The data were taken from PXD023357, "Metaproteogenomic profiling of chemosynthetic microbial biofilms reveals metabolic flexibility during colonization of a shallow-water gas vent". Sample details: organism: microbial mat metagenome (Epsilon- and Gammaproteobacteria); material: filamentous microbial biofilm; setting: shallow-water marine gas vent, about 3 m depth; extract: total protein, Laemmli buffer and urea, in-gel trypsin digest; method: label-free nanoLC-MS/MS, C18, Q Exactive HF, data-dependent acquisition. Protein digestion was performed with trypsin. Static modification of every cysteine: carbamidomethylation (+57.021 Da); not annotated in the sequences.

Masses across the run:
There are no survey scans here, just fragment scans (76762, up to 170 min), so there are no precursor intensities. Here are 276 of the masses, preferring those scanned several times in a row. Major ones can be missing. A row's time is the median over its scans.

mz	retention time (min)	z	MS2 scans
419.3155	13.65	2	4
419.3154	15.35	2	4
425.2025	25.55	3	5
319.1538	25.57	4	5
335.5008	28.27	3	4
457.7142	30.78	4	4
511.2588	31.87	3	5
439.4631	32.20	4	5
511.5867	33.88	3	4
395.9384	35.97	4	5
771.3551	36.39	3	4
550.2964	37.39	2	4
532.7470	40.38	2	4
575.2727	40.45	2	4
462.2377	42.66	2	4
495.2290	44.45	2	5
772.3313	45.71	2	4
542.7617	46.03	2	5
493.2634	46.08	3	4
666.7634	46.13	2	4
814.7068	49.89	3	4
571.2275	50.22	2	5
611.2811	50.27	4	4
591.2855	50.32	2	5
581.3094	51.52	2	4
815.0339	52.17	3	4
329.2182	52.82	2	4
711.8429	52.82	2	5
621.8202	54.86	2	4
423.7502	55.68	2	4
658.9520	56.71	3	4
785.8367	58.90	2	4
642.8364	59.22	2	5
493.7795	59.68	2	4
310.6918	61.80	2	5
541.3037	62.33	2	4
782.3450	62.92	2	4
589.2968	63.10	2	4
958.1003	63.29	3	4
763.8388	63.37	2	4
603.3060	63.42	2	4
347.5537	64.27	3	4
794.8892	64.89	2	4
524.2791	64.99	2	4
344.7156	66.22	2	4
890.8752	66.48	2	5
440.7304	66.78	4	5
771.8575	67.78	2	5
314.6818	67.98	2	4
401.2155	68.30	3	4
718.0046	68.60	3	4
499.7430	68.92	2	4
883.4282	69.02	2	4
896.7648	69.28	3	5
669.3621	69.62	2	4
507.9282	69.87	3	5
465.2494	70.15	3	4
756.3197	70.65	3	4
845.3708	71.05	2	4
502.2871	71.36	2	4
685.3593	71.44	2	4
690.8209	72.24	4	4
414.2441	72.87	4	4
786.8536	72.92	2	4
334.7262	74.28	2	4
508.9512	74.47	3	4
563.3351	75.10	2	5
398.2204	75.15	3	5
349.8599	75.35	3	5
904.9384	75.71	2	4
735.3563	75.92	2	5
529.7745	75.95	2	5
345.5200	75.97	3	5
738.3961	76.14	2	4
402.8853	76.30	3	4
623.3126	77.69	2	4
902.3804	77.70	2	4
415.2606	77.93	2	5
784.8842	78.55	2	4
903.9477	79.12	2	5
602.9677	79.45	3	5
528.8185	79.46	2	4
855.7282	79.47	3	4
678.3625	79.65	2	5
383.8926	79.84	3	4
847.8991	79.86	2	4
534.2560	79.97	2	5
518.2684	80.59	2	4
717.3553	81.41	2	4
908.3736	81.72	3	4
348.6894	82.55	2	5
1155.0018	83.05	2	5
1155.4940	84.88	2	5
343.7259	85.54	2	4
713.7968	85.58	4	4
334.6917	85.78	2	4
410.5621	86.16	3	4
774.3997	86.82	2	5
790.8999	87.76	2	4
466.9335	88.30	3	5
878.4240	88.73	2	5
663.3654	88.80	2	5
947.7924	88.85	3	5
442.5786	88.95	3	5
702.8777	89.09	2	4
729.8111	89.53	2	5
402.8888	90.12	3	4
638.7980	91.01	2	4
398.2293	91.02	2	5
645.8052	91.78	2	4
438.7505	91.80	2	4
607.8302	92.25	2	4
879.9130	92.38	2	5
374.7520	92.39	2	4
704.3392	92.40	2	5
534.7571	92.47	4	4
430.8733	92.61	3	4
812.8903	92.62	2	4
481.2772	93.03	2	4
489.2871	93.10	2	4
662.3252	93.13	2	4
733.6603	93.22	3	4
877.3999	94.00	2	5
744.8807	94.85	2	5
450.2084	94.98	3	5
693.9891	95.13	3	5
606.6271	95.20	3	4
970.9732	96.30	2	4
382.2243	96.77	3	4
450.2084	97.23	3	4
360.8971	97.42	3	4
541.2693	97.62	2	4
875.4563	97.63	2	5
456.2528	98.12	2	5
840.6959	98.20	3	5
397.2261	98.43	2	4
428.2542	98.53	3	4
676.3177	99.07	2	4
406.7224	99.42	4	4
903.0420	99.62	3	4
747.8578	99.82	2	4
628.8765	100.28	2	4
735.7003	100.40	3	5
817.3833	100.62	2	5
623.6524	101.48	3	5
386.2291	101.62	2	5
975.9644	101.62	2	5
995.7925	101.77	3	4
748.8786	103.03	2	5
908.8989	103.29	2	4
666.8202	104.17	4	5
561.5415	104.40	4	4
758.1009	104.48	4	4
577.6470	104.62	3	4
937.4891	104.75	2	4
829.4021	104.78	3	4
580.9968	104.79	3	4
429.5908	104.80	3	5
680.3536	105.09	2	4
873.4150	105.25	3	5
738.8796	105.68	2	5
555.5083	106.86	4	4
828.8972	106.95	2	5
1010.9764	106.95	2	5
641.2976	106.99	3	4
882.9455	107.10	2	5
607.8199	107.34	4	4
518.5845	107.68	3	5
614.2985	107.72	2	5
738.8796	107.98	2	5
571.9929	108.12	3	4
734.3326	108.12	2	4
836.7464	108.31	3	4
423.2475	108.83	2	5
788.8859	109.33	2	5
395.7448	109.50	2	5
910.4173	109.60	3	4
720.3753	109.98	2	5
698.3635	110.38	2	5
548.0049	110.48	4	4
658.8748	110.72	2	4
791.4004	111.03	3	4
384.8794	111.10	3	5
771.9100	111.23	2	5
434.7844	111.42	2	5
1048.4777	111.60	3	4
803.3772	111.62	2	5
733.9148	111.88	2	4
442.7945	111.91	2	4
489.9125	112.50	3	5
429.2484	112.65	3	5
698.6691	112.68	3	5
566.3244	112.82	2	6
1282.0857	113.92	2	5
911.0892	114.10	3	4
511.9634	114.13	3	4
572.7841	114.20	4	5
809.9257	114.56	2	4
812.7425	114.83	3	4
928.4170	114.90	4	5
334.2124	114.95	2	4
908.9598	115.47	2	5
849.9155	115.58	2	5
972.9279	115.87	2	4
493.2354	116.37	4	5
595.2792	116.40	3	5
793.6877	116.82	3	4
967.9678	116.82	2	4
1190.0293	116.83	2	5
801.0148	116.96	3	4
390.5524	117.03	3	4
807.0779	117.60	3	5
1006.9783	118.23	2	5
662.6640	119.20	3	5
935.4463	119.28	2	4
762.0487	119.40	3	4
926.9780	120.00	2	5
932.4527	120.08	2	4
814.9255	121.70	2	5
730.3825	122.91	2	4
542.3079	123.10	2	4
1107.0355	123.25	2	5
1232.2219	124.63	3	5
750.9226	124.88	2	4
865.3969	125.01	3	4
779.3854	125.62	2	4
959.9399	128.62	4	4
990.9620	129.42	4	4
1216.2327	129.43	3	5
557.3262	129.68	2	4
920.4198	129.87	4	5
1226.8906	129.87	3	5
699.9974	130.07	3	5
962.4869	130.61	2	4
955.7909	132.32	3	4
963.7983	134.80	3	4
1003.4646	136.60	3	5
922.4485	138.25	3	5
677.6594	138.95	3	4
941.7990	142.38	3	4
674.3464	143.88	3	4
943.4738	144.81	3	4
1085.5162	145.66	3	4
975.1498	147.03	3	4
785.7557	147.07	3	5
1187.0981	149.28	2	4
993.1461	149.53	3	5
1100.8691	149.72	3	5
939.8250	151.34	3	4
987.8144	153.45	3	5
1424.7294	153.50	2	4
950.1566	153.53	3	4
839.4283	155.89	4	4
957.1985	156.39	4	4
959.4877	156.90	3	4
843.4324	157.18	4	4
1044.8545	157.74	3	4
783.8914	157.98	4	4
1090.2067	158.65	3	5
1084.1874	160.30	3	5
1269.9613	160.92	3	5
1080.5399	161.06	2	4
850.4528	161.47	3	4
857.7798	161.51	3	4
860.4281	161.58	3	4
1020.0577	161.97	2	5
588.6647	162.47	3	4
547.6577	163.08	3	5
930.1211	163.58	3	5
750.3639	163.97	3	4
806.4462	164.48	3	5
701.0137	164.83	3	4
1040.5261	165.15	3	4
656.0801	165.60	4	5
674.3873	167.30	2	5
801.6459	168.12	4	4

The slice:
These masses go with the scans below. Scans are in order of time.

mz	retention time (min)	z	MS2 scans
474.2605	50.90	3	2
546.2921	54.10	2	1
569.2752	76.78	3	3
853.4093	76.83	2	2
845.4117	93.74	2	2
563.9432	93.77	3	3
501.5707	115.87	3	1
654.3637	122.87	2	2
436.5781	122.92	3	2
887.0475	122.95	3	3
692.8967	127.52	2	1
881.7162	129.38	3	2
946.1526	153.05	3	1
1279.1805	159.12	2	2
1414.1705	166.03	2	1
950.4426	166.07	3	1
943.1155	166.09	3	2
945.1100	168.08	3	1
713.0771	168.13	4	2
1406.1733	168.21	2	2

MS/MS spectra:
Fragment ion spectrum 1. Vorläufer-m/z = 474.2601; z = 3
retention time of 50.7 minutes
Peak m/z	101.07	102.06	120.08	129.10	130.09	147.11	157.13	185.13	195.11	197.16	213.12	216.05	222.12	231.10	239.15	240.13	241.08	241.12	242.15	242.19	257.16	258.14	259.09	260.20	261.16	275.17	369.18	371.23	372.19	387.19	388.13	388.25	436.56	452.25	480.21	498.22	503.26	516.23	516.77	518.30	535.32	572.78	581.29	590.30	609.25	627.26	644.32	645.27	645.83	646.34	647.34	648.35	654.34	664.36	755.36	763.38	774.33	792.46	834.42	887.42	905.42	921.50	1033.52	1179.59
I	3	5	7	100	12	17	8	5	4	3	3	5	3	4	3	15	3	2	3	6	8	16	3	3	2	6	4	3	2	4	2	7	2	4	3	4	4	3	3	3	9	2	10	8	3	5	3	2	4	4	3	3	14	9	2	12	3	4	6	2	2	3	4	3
Suggested sequence: LKEEEKEFLQK [99%]
Labelled peaks: 129.10 [y1-H2O]; 147.11 [y1]; 258.14 [y2-NH3]; 654.34 [y10²⁺]; 130.09 [y1-NH3]; 581.29 [y9-H2O²⁺]; 664.36 [y5]; 535.32 [y4]; 257.16 [y2-H2O]; 590.30 [y9²⁺]; 120.08 [immonium F]; 388.25 [y3]; 275.17 [y2]; 242.19 [b2]; 102.06 [immonium E]; 369.18 [int(KEE-H2O)]; 792.46 [y6]; 452.25 [y7-H2O²⁺]; 1033.52 [b8]; 387.19 [int(KEE)]; 645.83 [y10-NH3²⁺]; 1179.59 [y9]; 371.23 [b3]; 101.07 [immonium Q]; 921.50 [y7]; 518.30 [y4-NH3]; 647.34 [y5-NH3]; 516.77 [y8-H2O²⁺]; 388.13 [int(EEE)]; 436.56 [y10³⁺]

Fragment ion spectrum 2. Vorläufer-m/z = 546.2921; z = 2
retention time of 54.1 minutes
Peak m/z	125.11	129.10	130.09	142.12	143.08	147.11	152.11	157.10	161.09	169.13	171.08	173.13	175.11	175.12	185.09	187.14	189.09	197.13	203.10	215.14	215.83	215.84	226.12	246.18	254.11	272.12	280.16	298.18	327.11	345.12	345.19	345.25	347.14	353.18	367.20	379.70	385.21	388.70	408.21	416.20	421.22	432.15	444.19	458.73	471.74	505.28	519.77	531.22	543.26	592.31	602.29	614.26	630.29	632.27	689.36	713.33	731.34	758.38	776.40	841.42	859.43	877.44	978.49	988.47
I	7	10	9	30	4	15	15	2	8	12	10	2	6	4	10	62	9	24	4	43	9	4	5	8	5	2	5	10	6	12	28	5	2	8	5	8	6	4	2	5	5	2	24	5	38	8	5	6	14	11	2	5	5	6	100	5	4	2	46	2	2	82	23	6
Suggested sequence: LTTSPSCVVK [99%]
Labelled peaks: 689.36 [y6]; 877.44 [y8]; 187.14 [a2]; 776.40 [y7]; 215.14 [b2]; 345.19 [y6²⁺]; 197.13 [b2-H2O]; 444.19 [int(PSCV)]; 978.49 [y9]; 147.11 [y1]; 543.26 [int(PSCVV)]; 345.12 [int(PSC)]; 592.31 [y5]; 171.08 [int(TS-H2O)]; 129.10 [y1-H2O]; 185.09 [int(SP)]; 298.18 [b3-H2O]; 130.09 [y1-NH3]; 189.09 [int(TS)]; 379.70 [y7-H2O²⁺]; 505.28 [y4]; 246.18 [y2]; 161.09 [int(TS-CO)]; 327.11 [int(PSC-H2O)]; 385.21 [b4-H2O]; 175.11 [int(TT-CO)]; 345.25 [y3]; 254.11 [int(SPS-H2O)]; 203.10 [int(TT)]; 388.70 [y7²⁺]; 157.10 [int(SP-CO)]; 347.14 [int(SCV)]; 859.43 [y8-H2O]; 272.12 [int(SPS)]; 758.38 [y7-H2O]; 432.15 [int(SPSC)]

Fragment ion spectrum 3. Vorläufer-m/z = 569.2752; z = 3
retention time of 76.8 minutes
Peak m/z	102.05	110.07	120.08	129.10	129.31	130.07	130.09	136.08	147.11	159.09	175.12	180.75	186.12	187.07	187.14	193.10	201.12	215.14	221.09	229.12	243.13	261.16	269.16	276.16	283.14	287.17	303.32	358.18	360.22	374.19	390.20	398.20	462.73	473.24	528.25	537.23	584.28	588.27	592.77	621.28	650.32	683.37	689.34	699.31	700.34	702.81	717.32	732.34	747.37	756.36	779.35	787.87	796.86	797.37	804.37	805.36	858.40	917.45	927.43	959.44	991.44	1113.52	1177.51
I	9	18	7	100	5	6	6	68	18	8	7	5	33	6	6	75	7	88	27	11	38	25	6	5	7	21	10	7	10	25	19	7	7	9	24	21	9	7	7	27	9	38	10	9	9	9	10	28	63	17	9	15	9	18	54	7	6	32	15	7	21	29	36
Suggested sequence: IETGKWDEPLM[Oxidation]NEK [99%]
Labelled peaks: 129.10 [y1-H2O]; 215.14 [a2]; 747.37 [y6]; 243.13 [b2]; 683.37 [y6-CH4SO]; 1177.51 [y9]; 1113.52 [y9-CH4SO]; 732.34 [y12²⁺]; 374.19 [y6²⁺]; 991.44 [y8]; 537.23 [y4]; 287.17 [int(TGK)]; 390.20 [y3]; 147.11 [y1]; 787.87 [y13-H2O²⁺]; 927.43 [y8-CH4SO]; 650.32 [y5]; 102.05 [immonium E]; 796.86 [y13²⁺]; 700.34 [y12-CH4SO²⁺]; 159.09 [immonium W]; 959.44 [b8]; 358.18 [int(PLM[Oxidation])]; 858.40 [y7-H2O]; 130.09 [y1-NH3]; 269.16 [int(TGK-H2O)]; 276.16 [y2]

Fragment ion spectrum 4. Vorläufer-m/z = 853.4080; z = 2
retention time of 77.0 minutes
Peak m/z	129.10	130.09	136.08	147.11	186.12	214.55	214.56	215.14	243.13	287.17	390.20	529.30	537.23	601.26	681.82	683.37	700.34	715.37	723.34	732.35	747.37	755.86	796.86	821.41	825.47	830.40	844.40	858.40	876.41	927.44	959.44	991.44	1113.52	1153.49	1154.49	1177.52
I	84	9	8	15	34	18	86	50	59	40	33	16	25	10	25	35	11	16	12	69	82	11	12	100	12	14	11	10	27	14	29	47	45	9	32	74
The same neutral mass as scan 3, in a different charge state and at about the same time. Shared peaks include scan 3's y1, y3, y4, y6, y8, y9, y12²⁺ and y13²⁺.
Suggested sequence: IETGKWDEPLM[Oxidation]NEK [99%]
Labelled peaks: 821.41 [precursor-CH4SO²⁺]; 129.10 [y1-H2O]; 747.37 [y6]; 1177.52 [y9]; 732.35 [y12²⁺]; 243.13 [b2]; 215.14 [a2]; 991.44 [y8]; 1113.52 [y9-CH4SO]; 287.17 [int(TGK)]; 683.37 [y6-CH4SO]; 186.12 [int(GK)]; 390.20 [y3]; 959.44 [b8]; 876.41 [y7]; 537.23 [y4]; 681.82 [y11²⁺]; 529.30 [b5]; 715.37 [b6]; 147.11 [y1]; 830.40 [b7]; 927.44 [y8-CH4SO]; 723.34 [y12-H2O²⁺]; 796.86 [y13²⁺]; 844.40 [precursor-H2O²⁺]; 700.34 [y12-CH4SO²⁺]; 601.26 [int(PLM[Oxidation]NE)]; 858.40 [y7-H2O]; 130.09 [y1-NH3]

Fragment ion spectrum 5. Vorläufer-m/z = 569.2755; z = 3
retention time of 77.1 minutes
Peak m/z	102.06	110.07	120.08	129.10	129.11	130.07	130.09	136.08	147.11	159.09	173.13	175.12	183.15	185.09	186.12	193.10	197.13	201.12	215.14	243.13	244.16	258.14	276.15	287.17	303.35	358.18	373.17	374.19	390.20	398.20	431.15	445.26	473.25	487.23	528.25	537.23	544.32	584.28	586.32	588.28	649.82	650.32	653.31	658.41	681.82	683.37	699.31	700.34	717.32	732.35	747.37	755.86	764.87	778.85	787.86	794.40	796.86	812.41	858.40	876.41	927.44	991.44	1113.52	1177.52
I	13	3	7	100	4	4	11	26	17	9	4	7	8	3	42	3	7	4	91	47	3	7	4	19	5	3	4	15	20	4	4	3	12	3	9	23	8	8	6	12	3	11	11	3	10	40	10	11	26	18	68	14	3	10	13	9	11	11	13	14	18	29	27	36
Same precursor as scan 3 and at about the same time. Shared peaks include scan 3's y4, y5, y6, y6²⁺, y8, y9, y12²⁺ and y13²⁺.
Suggested sequence: IETGKWDEPLM[Oxidation]NEK [99%]
Labelled peaks: 129.10 [y1-H2O]; 215.14 [a2]; 747.37 [y6]; 243.13 [b2]; 186.12 [int(GK)]; 683.37 [y6-CH4SO]; 1177.52 [y9]; 991.44 [y8]; 1113.52 [y9-CH4SO]; 537.23 [y4]; 390.20 [y3]; 287.17 [int(TGK)]; 732.35 [y12²⁺]; 927.44 [y8-CH4SO]; 147.11 [y1]; 374.19 [y6²⁺]; 876.41 [y7]; 858.40 [y7-H2O]; 102.06 [immonium E]; 787.86 [y13-H2O²⁺]; 473.25 [int(TGKW)]; 653.31 [y10²⁺]; 700.34 [y12-CH4SO²⁺]; 812.41 [y7-CH4SO]; 650.32 [y5]; 796.86 [y13²⁺]; 130.09 [y1-NH3]; 681.82 [y11²⁺]; 159.09 [immonium W]; 258.14 [y2-H2O]; 586.32 [y5-CH4SO]; 431.15 [int(WDE)]; 276.15 [y2]; 373.17 [y3-NH3]; 764.87 [y13-CH4SO²⁺]; 487.23 [int(GKWD)]; 649.82 [y11-CH4SO²⁺]; 358.18 [int(PLM[Oxidation])]

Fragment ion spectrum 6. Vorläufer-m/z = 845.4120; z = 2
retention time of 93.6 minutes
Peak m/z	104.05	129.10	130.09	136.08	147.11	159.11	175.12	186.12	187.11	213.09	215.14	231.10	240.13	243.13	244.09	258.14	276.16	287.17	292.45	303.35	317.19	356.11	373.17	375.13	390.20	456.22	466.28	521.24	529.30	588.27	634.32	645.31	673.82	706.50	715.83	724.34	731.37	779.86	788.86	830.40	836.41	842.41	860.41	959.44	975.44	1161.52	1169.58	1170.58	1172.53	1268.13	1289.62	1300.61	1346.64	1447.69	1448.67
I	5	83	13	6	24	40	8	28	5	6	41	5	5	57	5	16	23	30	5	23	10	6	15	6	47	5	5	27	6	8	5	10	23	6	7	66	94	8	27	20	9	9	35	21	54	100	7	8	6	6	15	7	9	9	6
Relative to scan 4, this peptide measures about 15.99 Da lighter. Shared peaks include that scan's b2, b5, b7, b8, y1 and y3. Shifted by that mass: that scan's y4 to 521.24, y6 to 731.37, y7 to 860.41, y8 to 975.44, y9 to 1161.52.
Suggested sequence: IETGKWDEPLMNEK [99%]
Labelled peaks: 1161.52 [y9]; 731.37 [y6]; 129.10 [y1-H2O]; 724.34 [y12²⁺]; 243.13 [b2]; 975.44 [y8]; 390.20 [y3]; 215.14 [a2]; 860.41 [y7]; 287.17 [int(TGK)]; 186.12 [int(GK)]; 788.86 [y13²⁺]; 521.24 [y4]; 147.11 [y1]; 673.82 [y11²⁺]; 276.16 [y2]; 959.44 [b8]; 830.40 [b7]; 258.14 [y2-H2O]; 373.17 [y3-NH3]; 1289.62 [y10]; 130.09 [y1-NH3]; 645.31 [y10²⁺]; 842.41 [y7-H2O]; 1346.64 [y11]; 1447.69 [y12]; 836.41 [precursor-H2O²⁺]; 779.86 [y13-H2O²⁺]; 1170.58 [b10 isotope]; 1300.61 [b11]; 1169.58 [b10]; 715.83 [y12-NH3²⁺]; 529.30 [b5]; 375.13 [int(MNE)]; 213.09 [int(ET-H2O)]; 231.10 [int(ET)]; 634.32 [y5]; 244.09 [int(NE)]; 456.22 [int(PLMN)]; 104.05 [immonium M]

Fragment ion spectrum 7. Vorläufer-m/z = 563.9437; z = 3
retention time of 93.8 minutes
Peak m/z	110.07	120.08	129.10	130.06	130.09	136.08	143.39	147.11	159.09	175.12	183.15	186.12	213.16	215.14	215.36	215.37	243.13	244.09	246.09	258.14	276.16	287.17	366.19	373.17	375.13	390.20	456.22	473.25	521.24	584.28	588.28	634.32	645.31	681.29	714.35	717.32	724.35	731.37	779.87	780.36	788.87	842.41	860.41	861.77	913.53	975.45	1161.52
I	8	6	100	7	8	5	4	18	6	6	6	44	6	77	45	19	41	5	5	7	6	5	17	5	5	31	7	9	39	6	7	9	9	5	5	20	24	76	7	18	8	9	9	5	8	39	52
The same neutral mass as scan 6, at another charge and at about the same time. Recurring here: that scan's y5, y6, y7, y8, y9, y10²⁺, y12²⁺ and y13²⁺.
Suggested sequence: IETGKWDEPLMNEK [99%]
Labelled peaks: 129.10 [y1-H2O]; 215.14 [a2]; 731.37 [y6]; 1161.52 [y9]; 186.12 [int(GK)]; 243.13 [b2]; 521.24 [y4]; 975.45 [y8]; 390.20 [y3]; 724.35 [y12²⁺]; 780.36 [y13-NH3²⁺]; 147.11 [y1]; 366.19 [y6²⁺]; 860.41 [y7]; 473.25 [int(TGKW)]; 645.31 [y10²⁺]; 634.32 [y5]; 842.41 [y7-H2O]; 130.09 [y1-NH3]; 788.87 [y13²⁺]; 258.14 [y2-H2O]; 456.22 [int(PLMN)]; 779.87 [y13-H2O²⁺]; 159.09 [immonium W]; 276.16 [y2]; 375.13 [int(MNE)]; 373.17 [y3-NH3]; 714.35 [y6-NH3]; 287.17 [int(TGK)]; 246.09 [int(MN)]; 244.09 [int(NE)]

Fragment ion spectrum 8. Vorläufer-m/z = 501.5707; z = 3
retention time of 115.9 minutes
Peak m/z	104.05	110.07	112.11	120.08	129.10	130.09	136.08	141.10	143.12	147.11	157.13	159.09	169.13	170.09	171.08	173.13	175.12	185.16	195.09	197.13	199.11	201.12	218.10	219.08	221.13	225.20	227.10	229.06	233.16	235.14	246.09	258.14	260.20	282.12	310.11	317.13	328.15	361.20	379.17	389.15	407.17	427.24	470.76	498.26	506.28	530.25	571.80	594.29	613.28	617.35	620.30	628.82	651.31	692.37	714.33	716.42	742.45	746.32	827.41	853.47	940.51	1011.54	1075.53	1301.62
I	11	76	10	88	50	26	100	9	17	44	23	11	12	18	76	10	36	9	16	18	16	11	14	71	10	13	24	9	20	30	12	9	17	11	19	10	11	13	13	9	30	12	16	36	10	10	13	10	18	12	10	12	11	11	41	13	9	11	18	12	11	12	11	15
Suggested sequence: DMNMASHVDEILK [99%]
Labelled peaks: 110.07 [immonium H]; 219.08 [a2]; 129.10 [y1-H2O]; 147.11 [y1]; 130.09 [y1-NH3]; 260.20 [y2]; 470.76 [y8²⁺]; 716.42 [y6]; 571.80 [y10²⁺]; 427.24 [y7²⁺]; 617.35 [y5]; 853.47 [y7]; 628.82 [y11²⁺]; 1011.54 [y9]; 104.05 [immonium M]; 940.51 [y8]; 620.30 [y11-NH3²⁺]; 506.28 [y9²⁺]; 229.06 [b2-H2O]

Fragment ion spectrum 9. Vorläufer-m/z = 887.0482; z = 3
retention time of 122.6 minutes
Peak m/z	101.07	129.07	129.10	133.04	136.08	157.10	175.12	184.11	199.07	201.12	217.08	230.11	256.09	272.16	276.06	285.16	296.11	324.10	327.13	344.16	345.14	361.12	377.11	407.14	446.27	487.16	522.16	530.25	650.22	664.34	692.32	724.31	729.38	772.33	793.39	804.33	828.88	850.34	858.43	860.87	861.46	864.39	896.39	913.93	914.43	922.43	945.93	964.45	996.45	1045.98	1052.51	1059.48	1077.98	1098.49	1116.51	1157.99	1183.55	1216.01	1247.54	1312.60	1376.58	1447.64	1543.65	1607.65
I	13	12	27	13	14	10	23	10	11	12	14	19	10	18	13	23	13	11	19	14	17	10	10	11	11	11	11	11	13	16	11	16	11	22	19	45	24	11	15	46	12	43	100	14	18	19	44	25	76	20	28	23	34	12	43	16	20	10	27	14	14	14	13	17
Suggested sequence: AGTS[Formyl]CYTVALCAEMGHEEAM[Oxidation]ASIR [80%] / AGT[Formyl]SCYTVALCAEMGHEEAM[Oxidation]ASIR [5%]
The fragments leave the site open.
Labelled peaks under the best match: 896.39 [y16²⁺]; 996.45 [y18²⁺]; 860.87 [y15²⁺]; 804.33 [y14²⁺]; 945.93 [y17²⁺]; 1116.51 [y10]; 864.39 [y16-CH4SO²⁺]; 1077.98 [y19²⁺]; 1052.51 [y10-CH4SO]; 1247.54 [y11]; 964.45 [y18-CH4SO²⁺]; 828.88 [y15-CH4SO²⁺]; 1059.48 [y9]; 175.12 [y1]; 772.33 [y14-CH4SO²⁺]; 1045.98 [y19-CH4SO²⁺]; 1183.55 [y11-CH4SO]; 327.13 [b4-H2O]; 230.11 [b3]; 793.39 [y7]; 922.43 [y8]; 272.16 [int(TVA)]; 914.43 [y17-CH4SO²⁺ isotope]; 1607.65 [y14]; 345.14 [b4]; 1157.99 [y20²⁺]; 664.34 [y6]; 724.31 [y13²⁺]; 858.43 [y8-CH4SO]; 1447.64 [y13]; 136.08 [immonium Y]; 913.93 [y17-CH4SO²⁺]; 1376.58 [y12]; 217.08 [int(TS[Formyl])]; 1312.60 [y12-CH4SO]; 133.04 [immonium C(cam)]; 101.07 [a2]; 296.11 [int(CY-CO)]; 1543.65 [y14-CH4SO]; 276.06 [int(S[Formyl]C)]; 650.22 [b6-H2O]; 129.07 [b2]; 1098.49 [y10-H2O]; 201.12 [int(TV)]; 199.07 [int(TS[Formyl]-H2O)]; 692.32 [y13-CH4SO²⁺]; 324.10 [int(CY)]; 530.25 [y9²⁺]; 487.16 [b5-H2O]; 446.27 [y4]; 729.38 [y7-CH4SO]; 850.34 [b8-H2O]; 377.11 [int(TS[Formyl]C)]; 361.12 [int(CAE)]

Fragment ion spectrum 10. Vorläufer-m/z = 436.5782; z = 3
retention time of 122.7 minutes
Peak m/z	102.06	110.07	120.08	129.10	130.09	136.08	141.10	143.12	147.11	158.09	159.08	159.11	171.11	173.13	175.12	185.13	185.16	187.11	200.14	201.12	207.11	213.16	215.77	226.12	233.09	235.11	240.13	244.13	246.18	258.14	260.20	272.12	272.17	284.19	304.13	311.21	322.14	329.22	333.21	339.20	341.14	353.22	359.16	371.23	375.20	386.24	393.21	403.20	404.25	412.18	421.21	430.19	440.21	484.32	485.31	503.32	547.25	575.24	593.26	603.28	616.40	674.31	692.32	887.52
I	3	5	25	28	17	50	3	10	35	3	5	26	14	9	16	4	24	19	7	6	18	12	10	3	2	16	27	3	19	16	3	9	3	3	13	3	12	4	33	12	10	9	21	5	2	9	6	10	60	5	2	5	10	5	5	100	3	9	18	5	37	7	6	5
Suggested sequence: YASVGDVIVASVK [99%]
Labelled peaks: 503.32 [y5]; 404.25 [y4]; 136.08 [immonium Y]; 616.40 [y6]; 147.11 [y1]; 333.21 [y3]; 129.10 [y1-H2O]; 240.13 [int(ASV-H2O)]; 159.11 [int(SV-CO)]; 185.16 [int(VI-CO)]; 359.16 [int(SVGD)]; 187.11 [int(SV)]; 246.18 [y2]; 207.11 [a2]; 593.26 [b6]; 130.09 [y1-NH3]; 235.11 [b2]; 258.14 [int(ASV)]; 171.11 [int(VA)]; 304.13 [b3-H2O]; 213.16 [int(VI)]; 322.14 [b3]; 403.20 [b4-H2O]; 143.12 [int(VA-CO)]; 272.12 [int(VGD)]; 386.24 [y4-H2O]; 575.24 [b6-H2O]; 674.31 [b7-H2O]; 692.32 [b7]; 393.21 [a4]; 485.31 [y5-H2O]; 159.08 [int(AS)]; 371.23 [int(IVAS)]; 887.52 [y9]; 244.13 [int(SVG)]; 284.19 [int(IVA)]; 226.12 [int(SVG-H2O)]; 421.21 [b4]

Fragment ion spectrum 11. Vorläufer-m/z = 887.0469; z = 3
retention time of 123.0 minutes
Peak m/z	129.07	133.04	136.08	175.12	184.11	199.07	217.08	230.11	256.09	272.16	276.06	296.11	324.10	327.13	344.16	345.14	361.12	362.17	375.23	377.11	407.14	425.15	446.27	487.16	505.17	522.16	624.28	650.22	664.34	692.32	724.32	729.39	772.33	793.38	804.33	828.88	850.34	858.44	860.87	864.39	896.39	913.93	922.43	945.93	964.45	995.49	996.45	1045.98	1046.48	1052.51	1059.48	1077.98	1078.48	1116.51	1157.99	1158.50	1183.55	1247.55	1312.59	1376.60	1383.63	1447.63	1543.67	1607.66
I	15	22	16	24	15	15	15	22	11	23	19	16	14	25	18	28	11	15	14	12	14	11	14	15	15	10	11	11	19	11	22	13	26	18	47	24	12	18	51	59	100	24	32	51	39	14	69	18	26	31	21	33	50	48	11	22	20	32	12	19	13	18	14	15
Suggested sequence: AGTS[Formyl]CYTVALCAEMGHEEAM[Oxidation]ASIR [80%] / AGT[Formyl]SCYTVALCAEMGHEEAM[Oxidation]ASIR [5%]
The fragments leave the site open.
Labelled peaks under the best match: 896.39 [y16²⁺]; 996.45 [y18²⁺]; 864.39 [y16-CH4SO²⁺]; 860.87 [y15²⁺]; 945.93 [y17²⁺]; 1078.48 [y19²⁺ isotope]; 1116.51 [y10]; 804.33 [y14²⁺]; 964.45 [y18-CH4SO²⁺]; 1077.98 [y19²⁺]; 922.43 [y8]; 1247.55 [y11]; 1052.51 [y10-CH4SO]; 345.14 [b4]; 1046.48 [y19-CH4SO²⁺ isotope]; 772.33 [y14-CH4SO²⁺]; 327.13 [b4-H2O]; 913.93 [y17-CH4SO²⁺]; 828.88 [y15-CH4SO²⁺]; 175.12 [y1]; 272.16 [int(TVA)]; 133.04 [immonium C(cam)]; 230.11 [b3]; 724.32 [y13²⁺]; 1158.50 [y20²⁺ isotope]; 1059.48 [y9]; 1183.55 [y11-CH4SO]; 664.34 [y6]; 276.06 [int(S[Formyl]C)]; 1376.60 [y12]; 1045.98 [y19-CH4SO²⁺]; 793.38 [y7]; 1447.63 [y13]; 296.11 [int(CY-CO)]; 136.08 [immonium Y]; 129.07 [b2]; 199.07 [int(TS[Formyl]-H2O)]; 487.16 [b5-H2O]; 1607.66 [y14]; 217.08 [int(TS[Formyl])]; 505.17 [b5]; 995.49 [y9-CH4SO]; 446.27 [y4]; 375.23 [y3]; 324.10 [int(CY)]; 407.14 [int(CYT-H2O)]; 729.39 [y7-CH4SO]; 1383.63 [y13-CH4SO]; 850.34 [b8-H2O]; 377.11 [int(TS[Formyl]C)]; 1312.59 [y12-CH4SO]; 692.32 [y13-CH4SO²⁺]; 624.28 [y11²⁺]; 361.12 [int(CAE)]; 650.22 [b6-H2O]; 425.15 [int(CYT)]; 1157.99 [y20²⁺]

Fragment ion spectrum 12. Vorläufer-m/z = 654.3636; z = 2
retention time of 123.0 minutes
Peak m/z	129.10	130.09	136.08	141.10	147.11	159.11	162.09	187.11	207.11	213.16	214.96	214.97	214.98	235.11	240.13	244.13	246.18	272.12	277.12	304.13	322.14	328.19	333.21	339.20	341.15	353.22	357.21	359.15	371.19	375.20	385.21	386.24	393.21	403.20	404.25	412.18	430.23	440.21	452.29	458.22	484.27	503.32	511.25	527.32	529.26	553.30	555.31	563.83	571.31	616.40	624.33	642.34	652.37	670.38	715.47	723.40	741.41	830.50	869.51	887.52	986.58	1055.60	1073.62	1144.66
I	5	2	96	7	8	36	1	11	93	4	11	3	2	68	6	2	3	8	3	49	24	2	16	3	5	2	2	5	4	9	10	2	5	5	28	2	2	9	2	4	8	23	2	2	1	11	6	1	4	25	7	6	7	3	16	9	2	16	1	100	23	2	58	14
Same neutral mass as scan 10, at another charge and at about the same time. Recurring here: that scan's b3, y1, y2, y3, y4, y5, y6 and y9.
Suggested sequence: YASVGDVIVASVK [99%]
Labelled peaks: 887.52 [y9]; 136.08 [immonium Y]; 207.11 [a2]; 235.11 [b2]; 1073.62 [y11]; 304.13 [b3-H2O]; 159.11 [int(SV-CO)]; 404.25 [y4]; 616.40 [y6]; 322.14 [b3]; 986.58 [y10]; 503.32 [y5]; 333.21 [y3]; 830.50 [y8]; 715.47 [y7]; 1144.66 [y12]; 187.11 [int(SV)]; 385.21 [int(GDVI)]; 147.11 [y1]; 272.12 [int(VGD)]; 403.20 [b4-H2O]; 359.15 [int(SVGD)]; 129.10 [y1-H2O]; 371.19 [int(VGDV)]; 213.16 [int(VI)]; 246.18 [y2]; 130.09 [y1-NH3]; 386.24 [y4-H2O]; 328.19 [int(DVI)]; 244.13 [int(SVG)]; 1055.60 [y11-H2O]; 357.21 [int(VASV)]; 563.83 [y12-H2O²⁺]; 869.51 [y9-H2O]

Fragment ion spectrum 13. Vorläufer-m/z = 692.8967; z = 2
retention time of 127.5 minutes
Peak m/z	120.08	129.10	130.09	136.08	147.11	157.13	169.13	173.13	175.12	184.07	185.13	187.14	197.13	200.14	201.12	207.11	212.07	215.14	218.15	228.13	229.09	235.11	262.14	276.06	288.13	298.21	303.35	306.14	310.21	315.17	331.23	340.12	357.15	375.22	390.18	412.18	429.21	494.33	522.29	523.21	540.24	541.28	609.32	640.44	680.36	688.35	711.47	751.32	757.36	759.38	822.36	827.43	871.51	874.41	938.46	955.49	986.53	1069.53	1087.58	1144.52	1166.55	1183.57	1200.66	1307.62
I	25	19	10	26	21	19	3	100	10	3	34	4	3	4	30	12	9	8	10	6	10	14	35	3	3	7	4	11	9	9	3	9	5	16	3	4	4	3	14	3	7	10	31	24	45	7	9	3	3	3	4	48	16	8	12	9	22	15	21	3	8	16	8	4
Suggested sequence: IALTDCAPLVIAK [99%]
Labelled peaks: 185.13 [b2]; 201.12 [y2-NH3]; 640.44 [y6]; 986.53 [y9]; 1087.58 [y10]; 147.11 [y1]; 129.10 [y1-H2O]; 157.13 [a2]; 871.51 [y8]; 218.15 [y2]; 130.09 [y1-NH3]; 711.47 [y7]; 955.49 [b9]; 310.21 [int(PLV)]; 1200.66 [y11]; 298.21 [b3]; 200.14 [y2-H2O]; 331.23 [y3]; 494.33 [int(PLVIA)]

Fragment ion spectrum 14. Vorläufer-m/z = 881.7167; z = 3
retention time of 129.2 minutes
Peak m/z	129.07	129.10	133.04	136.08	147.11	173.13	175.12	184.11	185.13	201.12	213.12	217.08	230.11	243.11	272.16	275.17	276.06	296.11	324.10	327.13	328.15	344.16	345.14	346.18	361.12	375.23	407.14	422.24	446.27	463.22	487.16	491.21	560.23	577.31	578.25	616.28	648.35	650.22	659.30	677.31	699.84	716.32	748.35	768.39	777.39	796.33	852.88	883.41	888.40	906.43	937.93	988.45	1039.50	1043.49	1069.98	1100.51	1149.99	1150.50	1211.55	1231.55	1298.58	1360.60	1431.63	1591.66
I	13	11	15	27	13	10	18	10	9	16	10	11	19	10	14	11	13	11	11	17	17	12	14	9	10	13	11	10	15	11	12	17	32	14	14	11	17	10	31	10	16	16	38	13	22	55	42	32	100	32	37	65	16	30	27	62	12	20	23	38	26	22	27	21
Suggested sequence: AGTS[Formyl]CYTVALCAEMGHEEAMASIR [85%] / AGT[Formyl]SCYTVALCAEMGHEEAMASIR [5%]
The fragments leave the site open.
Labelled peaks under the best match: 888.40 [y16²⁺]; 988.45 [y18²⁺]; 1100.51 [y10]; 796.33 [y14²⁺]; 852.88 [y15²⁺]; 1231.55 [y11]; 937.93 [y17²⁺]; 906.43 [y8]; 1043.49 [y9]; 1069.98 [y19²⁺]; 136.08 [immonium Y]; 1431.63 [y13]; 777.39 [y7]; 1360.60 [y12]; 1591.66 [y14]; 1150.50 [y20²⁺ isotope]; 230.11 [b3]; 175.12 [y1]; 327.13 [b4-H2O]; 648.35 [y6]; 716.32 [y13²⁺]; 201.12 [int(TV)]; 446.27 [y4]; 133.04 [immonium C(cam)]; 345.14 [b4]; 272.16 [int(TVA)]; 577.31 [y5]; 276.06 [int(S[Formyl]C)]; 375.23 [y3]; 129.07 [b2]; 1149.99 [y20²⁺]; 487.16 [b5-H2O]; 217.08 [int(TS[Formyl])]; 616.28 [y11²⁺]; 296.11 [int(CY-CO)]; 324.10 [int(CY)]; 173.13 [int(TV-CO)]; 361.12 [int(CAE)]; 650.22 [b6-H2O]; 185.13 [int(AL)]

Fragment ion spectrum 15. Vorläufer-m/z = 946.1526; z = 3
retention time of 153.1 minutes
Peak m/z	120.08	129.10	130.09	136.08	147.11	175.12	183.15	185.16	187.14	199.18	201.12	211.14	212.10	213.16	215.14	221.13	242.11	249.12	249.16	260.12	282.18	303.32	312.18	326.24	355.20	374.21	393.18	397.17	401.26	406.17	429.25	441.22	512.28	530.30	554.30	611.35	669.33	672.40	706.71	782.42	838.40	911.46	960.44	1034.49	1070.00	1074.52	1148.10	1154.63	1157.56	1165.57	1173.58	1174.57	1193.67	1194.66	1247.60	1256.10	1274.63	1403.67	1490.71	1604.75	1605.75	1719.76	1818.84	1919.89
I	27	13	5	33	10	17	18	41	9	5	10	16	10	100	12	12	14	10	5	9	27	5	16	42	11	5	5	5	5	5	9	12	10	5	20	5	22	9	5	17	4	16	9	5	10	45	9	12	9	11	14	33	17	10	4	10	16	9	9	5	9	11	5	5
Suggested sequence: VLIYPLAFTVDNSETVYELDIEHR [99%]
Labelled peaks: 213.16 [b2]; 1074.52 [y8]; 326.24 [b3]; 185.16 [a2]; 1174.57 [y20²⁺]; 136.08 [immonium Y]; 282.18 [int(PLA)]; 120.08 [immonium F]; 669.33 [y5]; 554.30 [y4]; 183.15 [int(PL-CO)]; 175.12 [y1]; 782.42 [y6]; 312.18 [y2]; 211.14 [int(PL)]; 911.46 [y7]; 1274.63 [y10]; 1173.58 [y9]; 221.13 [int(FT-CO)]; 441.22 [y3]; 1165.57 [y20-H2O²⁺]; 1719.76 [y14]; 249.12 [int(FT)]; 1256.10 [y21²⁺]; 201.12 [int(TV)]; 960.44 [y16²⁺]; 1490.71 [y12]; 1605.75 [y13 isotope]; 1403.67 [y11]; 429.25 [int(PLAF)]; 1818.84 [y15]; 1604.75 [y13]; 530.30 [int(PLAFT)]; 374.21 [int(IYP)]; 1919.89 [y16]; 1247.60 [y21-NH3²⁺]

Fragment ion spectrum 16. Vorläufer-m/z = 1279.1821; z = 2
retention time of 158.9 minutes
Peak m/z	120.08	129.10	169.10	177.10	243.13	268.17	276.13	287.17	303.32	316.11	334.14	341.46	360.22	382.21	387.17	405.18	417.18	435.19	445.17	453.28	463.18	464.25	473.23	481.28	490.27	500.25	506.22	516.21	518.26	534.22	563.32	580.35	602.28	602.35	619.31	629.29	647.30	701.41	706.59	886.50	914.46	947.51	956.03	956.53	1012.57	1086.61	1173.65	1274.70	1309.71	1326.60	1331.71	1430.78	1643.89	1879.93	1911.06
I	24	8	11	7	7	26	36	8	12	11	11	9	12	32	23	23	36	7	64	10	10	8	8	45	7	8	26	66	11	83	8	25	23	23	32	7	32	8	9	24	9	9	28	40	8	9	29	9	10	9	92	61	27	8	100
Suggested sequence: no peptide assigned

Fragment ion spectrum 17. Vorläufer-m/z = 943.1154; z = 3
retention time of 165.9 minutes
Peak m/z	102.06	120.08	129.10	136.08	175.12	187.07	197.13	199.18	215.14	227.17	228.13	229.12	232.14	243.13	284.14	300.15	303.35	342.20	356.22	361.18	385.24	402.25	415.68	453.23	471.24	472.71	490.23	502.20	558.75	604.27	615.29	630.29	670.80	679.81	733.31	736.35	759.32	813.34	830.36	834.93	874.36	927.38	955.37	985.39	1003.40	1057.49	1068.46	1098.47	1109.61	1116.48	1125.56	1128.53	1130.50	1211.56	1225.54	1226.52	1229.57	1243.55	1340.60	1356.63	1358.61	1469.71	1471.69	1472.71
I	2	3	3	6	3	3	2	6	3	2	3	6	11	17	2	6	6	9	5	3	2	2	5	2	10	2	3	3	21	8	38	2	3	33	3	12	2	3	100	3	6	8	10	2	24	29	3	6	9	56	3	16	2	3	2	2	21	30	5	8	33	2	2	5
Suggested sequence: VGPTM[Oxidation]EEDELIQLIDALNPENEEGR [99%]
Labelled peaks: 830.36 [y7]; 1358.61 [b12]; 1243.55 [y11]; 1057.49 [y9]; 243.13 [int(EL)]; 1128.53 [y10]; 232.14 [y2]; 471.24 [int(DELI)]; 342.20 [int(LID)]; 1356.63 [y12]; 604.27 [y5]; 927.38 [y8-NH3]; 229.12 [int(ID)]; 300.15 [int(IDA)]; 199.18 [int(LI-CO)]; 1340.60 [b12-H2O]; 415.68 [y7²⁺]; 356.22 [int(ELI)]; 361.18 [y3]; 228.13 [int(LN)]; 813.34 [y7-NH3]; 733.31 [y6]; 490.23 [y4]; 187.07 [int(DA)]; 175.12 [y1]; 215.14 [int(EL-CO)]; 129.10 [a2]; 1471.69 [b13]; 227.17 [int(LI)]; 102.06 [immonium E]; 1469.71 [y13]; 1226.52 [y11-NH3]; 1225.54 [y11-H2O]; 472.71 [y8²⁺]

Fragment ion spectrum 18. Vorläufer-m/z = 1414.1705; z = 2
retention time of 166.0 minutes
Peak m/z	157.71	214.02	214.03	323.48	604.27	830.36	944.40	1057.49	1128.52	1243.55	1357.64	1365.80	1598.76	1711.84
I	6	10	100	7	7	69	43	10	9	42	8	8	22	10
The same neutral mass as scan 17, in a different charge state and at about the same time. The peaks in common include that scan's y5, y7, y9, y10 and y11.
Suggested sequence: VGPTM[Oxidation]EEDELIQLIDALNPENEEGR [90%]
Labelled peaks: 830.36 [y7]; 944.40 [y8]; 1243.55 [y11]; 1057.49 [y9]; 1128.52 [y10]; 604.27 [y5]

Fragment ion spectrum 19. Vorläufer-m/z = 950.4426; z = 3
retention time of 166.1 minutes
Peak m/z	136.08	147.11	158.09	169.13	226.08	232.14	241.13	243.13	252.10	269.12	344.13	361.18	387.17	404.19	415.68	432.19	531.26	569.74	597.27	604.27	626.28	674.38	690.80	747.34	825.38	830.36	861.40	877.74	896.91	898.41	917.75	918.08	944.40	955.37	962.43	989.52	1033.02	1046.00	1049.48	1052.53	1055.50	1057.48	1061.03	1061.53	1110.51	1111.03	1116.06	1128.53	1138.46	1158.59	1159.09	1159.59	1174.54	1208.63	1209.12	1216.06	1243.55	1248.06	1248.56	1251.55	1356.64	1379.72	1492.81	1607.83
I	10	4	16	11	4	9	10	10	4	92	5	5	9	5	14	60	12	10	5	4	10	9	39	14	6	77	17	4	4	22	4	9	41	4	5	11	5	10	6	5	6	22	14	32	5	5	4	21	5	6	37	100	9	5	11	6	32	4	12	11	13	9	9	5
Suggested sequence: VGPTM[Oxidation]EEDELIQLIDALNPENEEGR with a sodium ion in place of a proton (+21.982 Da) (unlocalised) [40%]
Labelled peaks: 830.36 [y7]; 944.40 [y8]; 1243.55 [y11]; 898.41 [y23³⁺]; 1057.48 [y9]; 1128.53 [y10]; 158.09 [y1-NH3]; 415.68 [y7²⁺]; 1356.64 [y12]; 232.14 [y2]; 1174.54 [y20²⁺]; 1216.06 [y21-CH4SO²⁺]; 361.18 [y3]; 1110.51 [y10-H2O]; 604.27 [y5]; 1248.06 [y21²⁺]

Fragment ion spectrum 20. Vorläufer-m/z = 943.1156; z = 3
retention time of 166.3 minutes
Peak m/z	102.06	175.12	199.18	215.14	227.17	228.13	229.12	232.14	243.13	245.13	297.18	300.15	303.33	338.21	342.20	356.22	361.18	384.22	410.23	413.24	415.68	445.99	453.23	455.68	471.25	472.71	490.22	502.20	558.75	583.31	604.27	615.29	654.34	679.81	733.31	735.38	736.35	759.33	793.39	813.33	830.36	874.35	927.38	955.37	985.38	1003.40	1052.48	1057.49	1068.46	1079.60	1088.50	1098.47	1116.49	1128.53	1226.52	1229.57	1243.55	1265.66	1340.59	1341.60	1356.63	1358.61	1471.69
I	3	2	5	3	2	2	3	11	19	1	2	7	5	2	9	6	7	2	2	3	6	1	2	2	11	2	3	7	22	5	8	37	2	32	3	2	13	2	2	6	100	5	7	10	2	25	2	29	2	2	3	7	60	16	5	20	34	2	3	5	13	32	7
Same precursor as scan 17 and at about the same time. Recurring here: that scan's y6, y7, y7²⁺, y8²⁺, y9, y10, y11 and y12.
Suggested sequence: VGPTM[Oxidation]EEDELIQLIDALNPENEEGR [99%]
Labelled peaks: 830.36 [y7]; 1243.55 [y11]; 1358.61 [b12]; 1057.49 [y9]; 243.13 [int(EL)]; 1128.53 [y10]; 1356.63 [y12]; 471.25 [int(DELI)]; 232.14 [y2]; 342.20 [int(LID)]; 604.27 [y5]; 927.38 [y8-NH3]; 300.15 [int(IDA)]; 1471.69 [b13]; 361.18 [y3]; 813.33 [y7-NH3]; 415.68 [y7²⁺]; 356.22 [int(ELI)]; 199.18 [int(LI-CO)]; 1226.52 [y11-NH3]; 1340.59 [b12-H2O]; 490.22 [y4]; 229.12 [int(ID)]; 413.24 [int(LIDA)]; 102.06 [immonium E]; 733.31 [y6]; 215.14 [int(EL-CO)]; 175.12 [y1]; 228.13 [int(LN)]; 338.21 [int(ELI-H2O)]; 227.17 [int(LI)]; 472.71 [y8²⁺]

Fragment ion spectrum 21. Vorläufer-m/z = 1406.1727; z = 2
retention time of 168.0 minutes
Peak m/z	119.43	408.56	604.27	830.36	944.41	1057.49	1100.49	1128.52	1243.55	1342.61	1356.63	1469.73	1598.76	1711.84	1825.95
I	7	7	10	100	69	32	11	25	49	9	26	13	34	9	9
Relative to scan 17, the neutral mass is about 15.99 Da lighter. The peaks in common include that scan's y5, y7, y9, y10, y11, y12 and y13. Shifted by that mass: scan 17's b12 to 1342.61.
Suggested sequence: VGPTMEEDELIQLIDALNPENEEGR [90%]
Labelled peaks: 830.36 [y7]; 944.41 [y8]; 1243.55 [y11]; 1057.49 [y9]; 1356.63 [y12]; 1128.52 [y10]; 1469.73 [y13]; 604.27 [y5]; 1342.61 [b12]

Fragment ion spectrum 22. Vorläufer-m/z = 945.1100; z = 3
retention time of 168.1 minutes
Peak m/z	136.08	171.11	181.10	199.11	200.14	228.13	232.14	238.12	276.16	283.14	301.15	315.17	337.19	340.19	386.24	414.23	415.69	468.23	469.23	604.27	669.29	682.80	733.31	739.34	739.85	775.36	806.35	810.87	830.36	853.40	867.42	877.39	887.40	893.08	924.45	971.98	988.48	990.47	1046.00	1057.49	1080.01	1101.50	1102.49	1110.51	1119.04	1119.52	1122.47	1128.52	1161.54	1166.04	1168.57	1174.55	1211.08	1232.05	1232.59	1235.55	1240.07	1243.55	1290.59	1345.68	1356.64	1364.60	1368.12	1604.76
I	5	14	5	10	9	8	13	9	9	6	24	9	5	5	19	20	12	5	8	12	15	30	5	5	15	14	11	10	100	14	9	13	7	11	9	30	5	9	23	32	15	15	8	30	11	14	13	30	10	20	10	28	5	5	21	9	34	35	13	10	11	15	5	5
Compared with scan 21, the neutral mass is about 21.98 Da heavier. Shared peaks include that scan's y5, y7, y9, y10, y11 and y12. Moved by the same mass: scan 21's b12 to 1364.60.
Suggested sequence: VGPTMEEDELIQLIDALNPENEEGR with a sodium ion in place of a proton (+21.982 Da); the site is not settled [90%]
Labelled peaks: 830.36 [y7]; 1243.55 [y11]; 1240.07 [y21²⁺]; 1057.49 [y9]; 1110.51 [y10-H2O]; 1128.52 [y10]; 1174.55 [y20²⁺]; 1166.04 [y20-NH3²⁺]; 1364.60 [b12]; 171.11 [int(PT-CO)]; 1290.59 [y22²⁺]; 232.14 [y2]; 415.69 [y7²⁺]; 604.27 [y5]; 893.08 [y23³⁺]; 1356.64 [y12]; 199.11 [int(PT)]; 200.14 [int(LN-CO)]; 228.13 [int(LN)]; 181.10 [y3²⁺]; 733.31 [y6]; 337.19 [b4-H2O]; 468.23 [b5-H2O]

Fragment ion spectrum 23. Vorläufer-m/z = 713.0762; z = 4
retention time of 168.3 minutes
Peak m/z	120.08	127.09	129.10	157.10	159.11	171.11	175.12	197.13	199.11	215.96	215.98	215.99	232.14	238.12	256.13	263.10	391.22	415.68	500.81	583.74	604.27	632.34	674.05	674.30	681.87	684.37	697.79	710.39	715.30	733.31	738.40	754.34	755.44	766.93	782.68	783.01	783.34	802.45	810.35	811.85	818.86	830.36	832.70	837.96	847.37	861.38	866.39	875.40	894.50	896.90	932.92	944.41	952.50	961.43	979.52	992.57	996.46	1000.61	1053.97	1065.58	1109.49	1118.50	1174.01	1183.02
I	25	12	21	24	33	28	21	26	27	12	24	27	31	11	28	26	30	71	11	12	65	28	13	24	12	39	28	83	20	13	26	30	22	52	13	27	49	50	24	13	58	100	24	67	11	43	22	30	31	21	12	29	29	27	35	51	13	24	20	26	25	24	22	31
Suggested sequence: VGPTMEEDELIQLIDALNPENEEGR plus a calcium ion in place of two protons (+37.947 Da), site not determined [40%]
Labelled peaks: 830.36 [y7]; 415.68 [y7²⁺]; 604.27 [y5]; 232.14 [y2]; 754.34 [y13²⁺]; 944.41 [y8]; 697.79 [y12²⁺]; 256.13 [int(GPT)]; 1109.49 [y19-NH3²⁺]; 674.30 [y23⁴⁺ isotope]; 157.10 [b2]; 866.39 [y15-NH3²⁺]; 1174.01 [y20-NH3²⁺]; 175.12 [y1]; 129.10 [a2]; 715.30 [y6-H2O]; 733.31 [y6]; 674.05 [y23⁴⁺]; 238.12 [int(GPT-H2O)]

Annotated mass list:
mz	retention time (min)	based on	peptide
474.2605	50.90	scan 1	LKEEEKEFLQK
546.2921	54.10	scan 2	LTTSPSCVVK
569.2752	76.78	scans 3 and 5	IETGKWDEPLM[Oxidation]NEK
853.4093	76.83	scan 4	IETGKWDEPLM[Oxidation]NEK
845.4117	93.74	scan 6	IETGKWDEPLMNEK
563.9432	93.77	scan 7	IETGKWDEPLMNEK
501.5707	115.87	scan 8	DMNMASHVDEILK
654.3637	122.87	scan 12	YASVGDVIVASVK
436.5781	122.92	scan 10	YASVGDVIVASVK
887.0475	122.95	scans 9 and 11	AGTS[Formyl]CYTVALCAEMGHEEAM[Oxidation]ASIR (site uncertain)
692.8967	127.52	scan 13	IALTDCAPLVIAK
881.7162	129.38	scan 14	AGTS[Formyl]CYTVALCAEMGHEEAMASIR (site uncertain)
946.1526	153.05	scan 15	VLIYPLAFTVDNSETVYELDIEHR
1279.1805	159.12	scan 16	unknown
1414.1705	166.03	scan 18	VGPTM[Oxidation]EEDELIQLIDALNPENEEGR
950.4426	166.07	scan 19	VGPTM[Oxidation]EEDELIQLIDALNPENEEGR with a sodium ion in place of a proton (+21.982 Da) (unlocalised) (only a guess)
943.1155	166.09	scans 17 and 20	VGPTM[Oxidation]EEDELIQLIDALNPENEEGR
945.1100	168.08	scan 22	VGPTMEEDELIQLIDALNPENEEGR with a sodium ion in place of a proton (+21.982 Da); the site is not settled
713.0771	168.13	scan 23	VGPTMEEDELIQLIDALNPENEEGR with a calcium ion in place of two protons (+37.947 Da); the site is not settled (only a guess)
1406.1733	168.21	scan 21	VGPTMEEDELIQLIDALNPENEEGR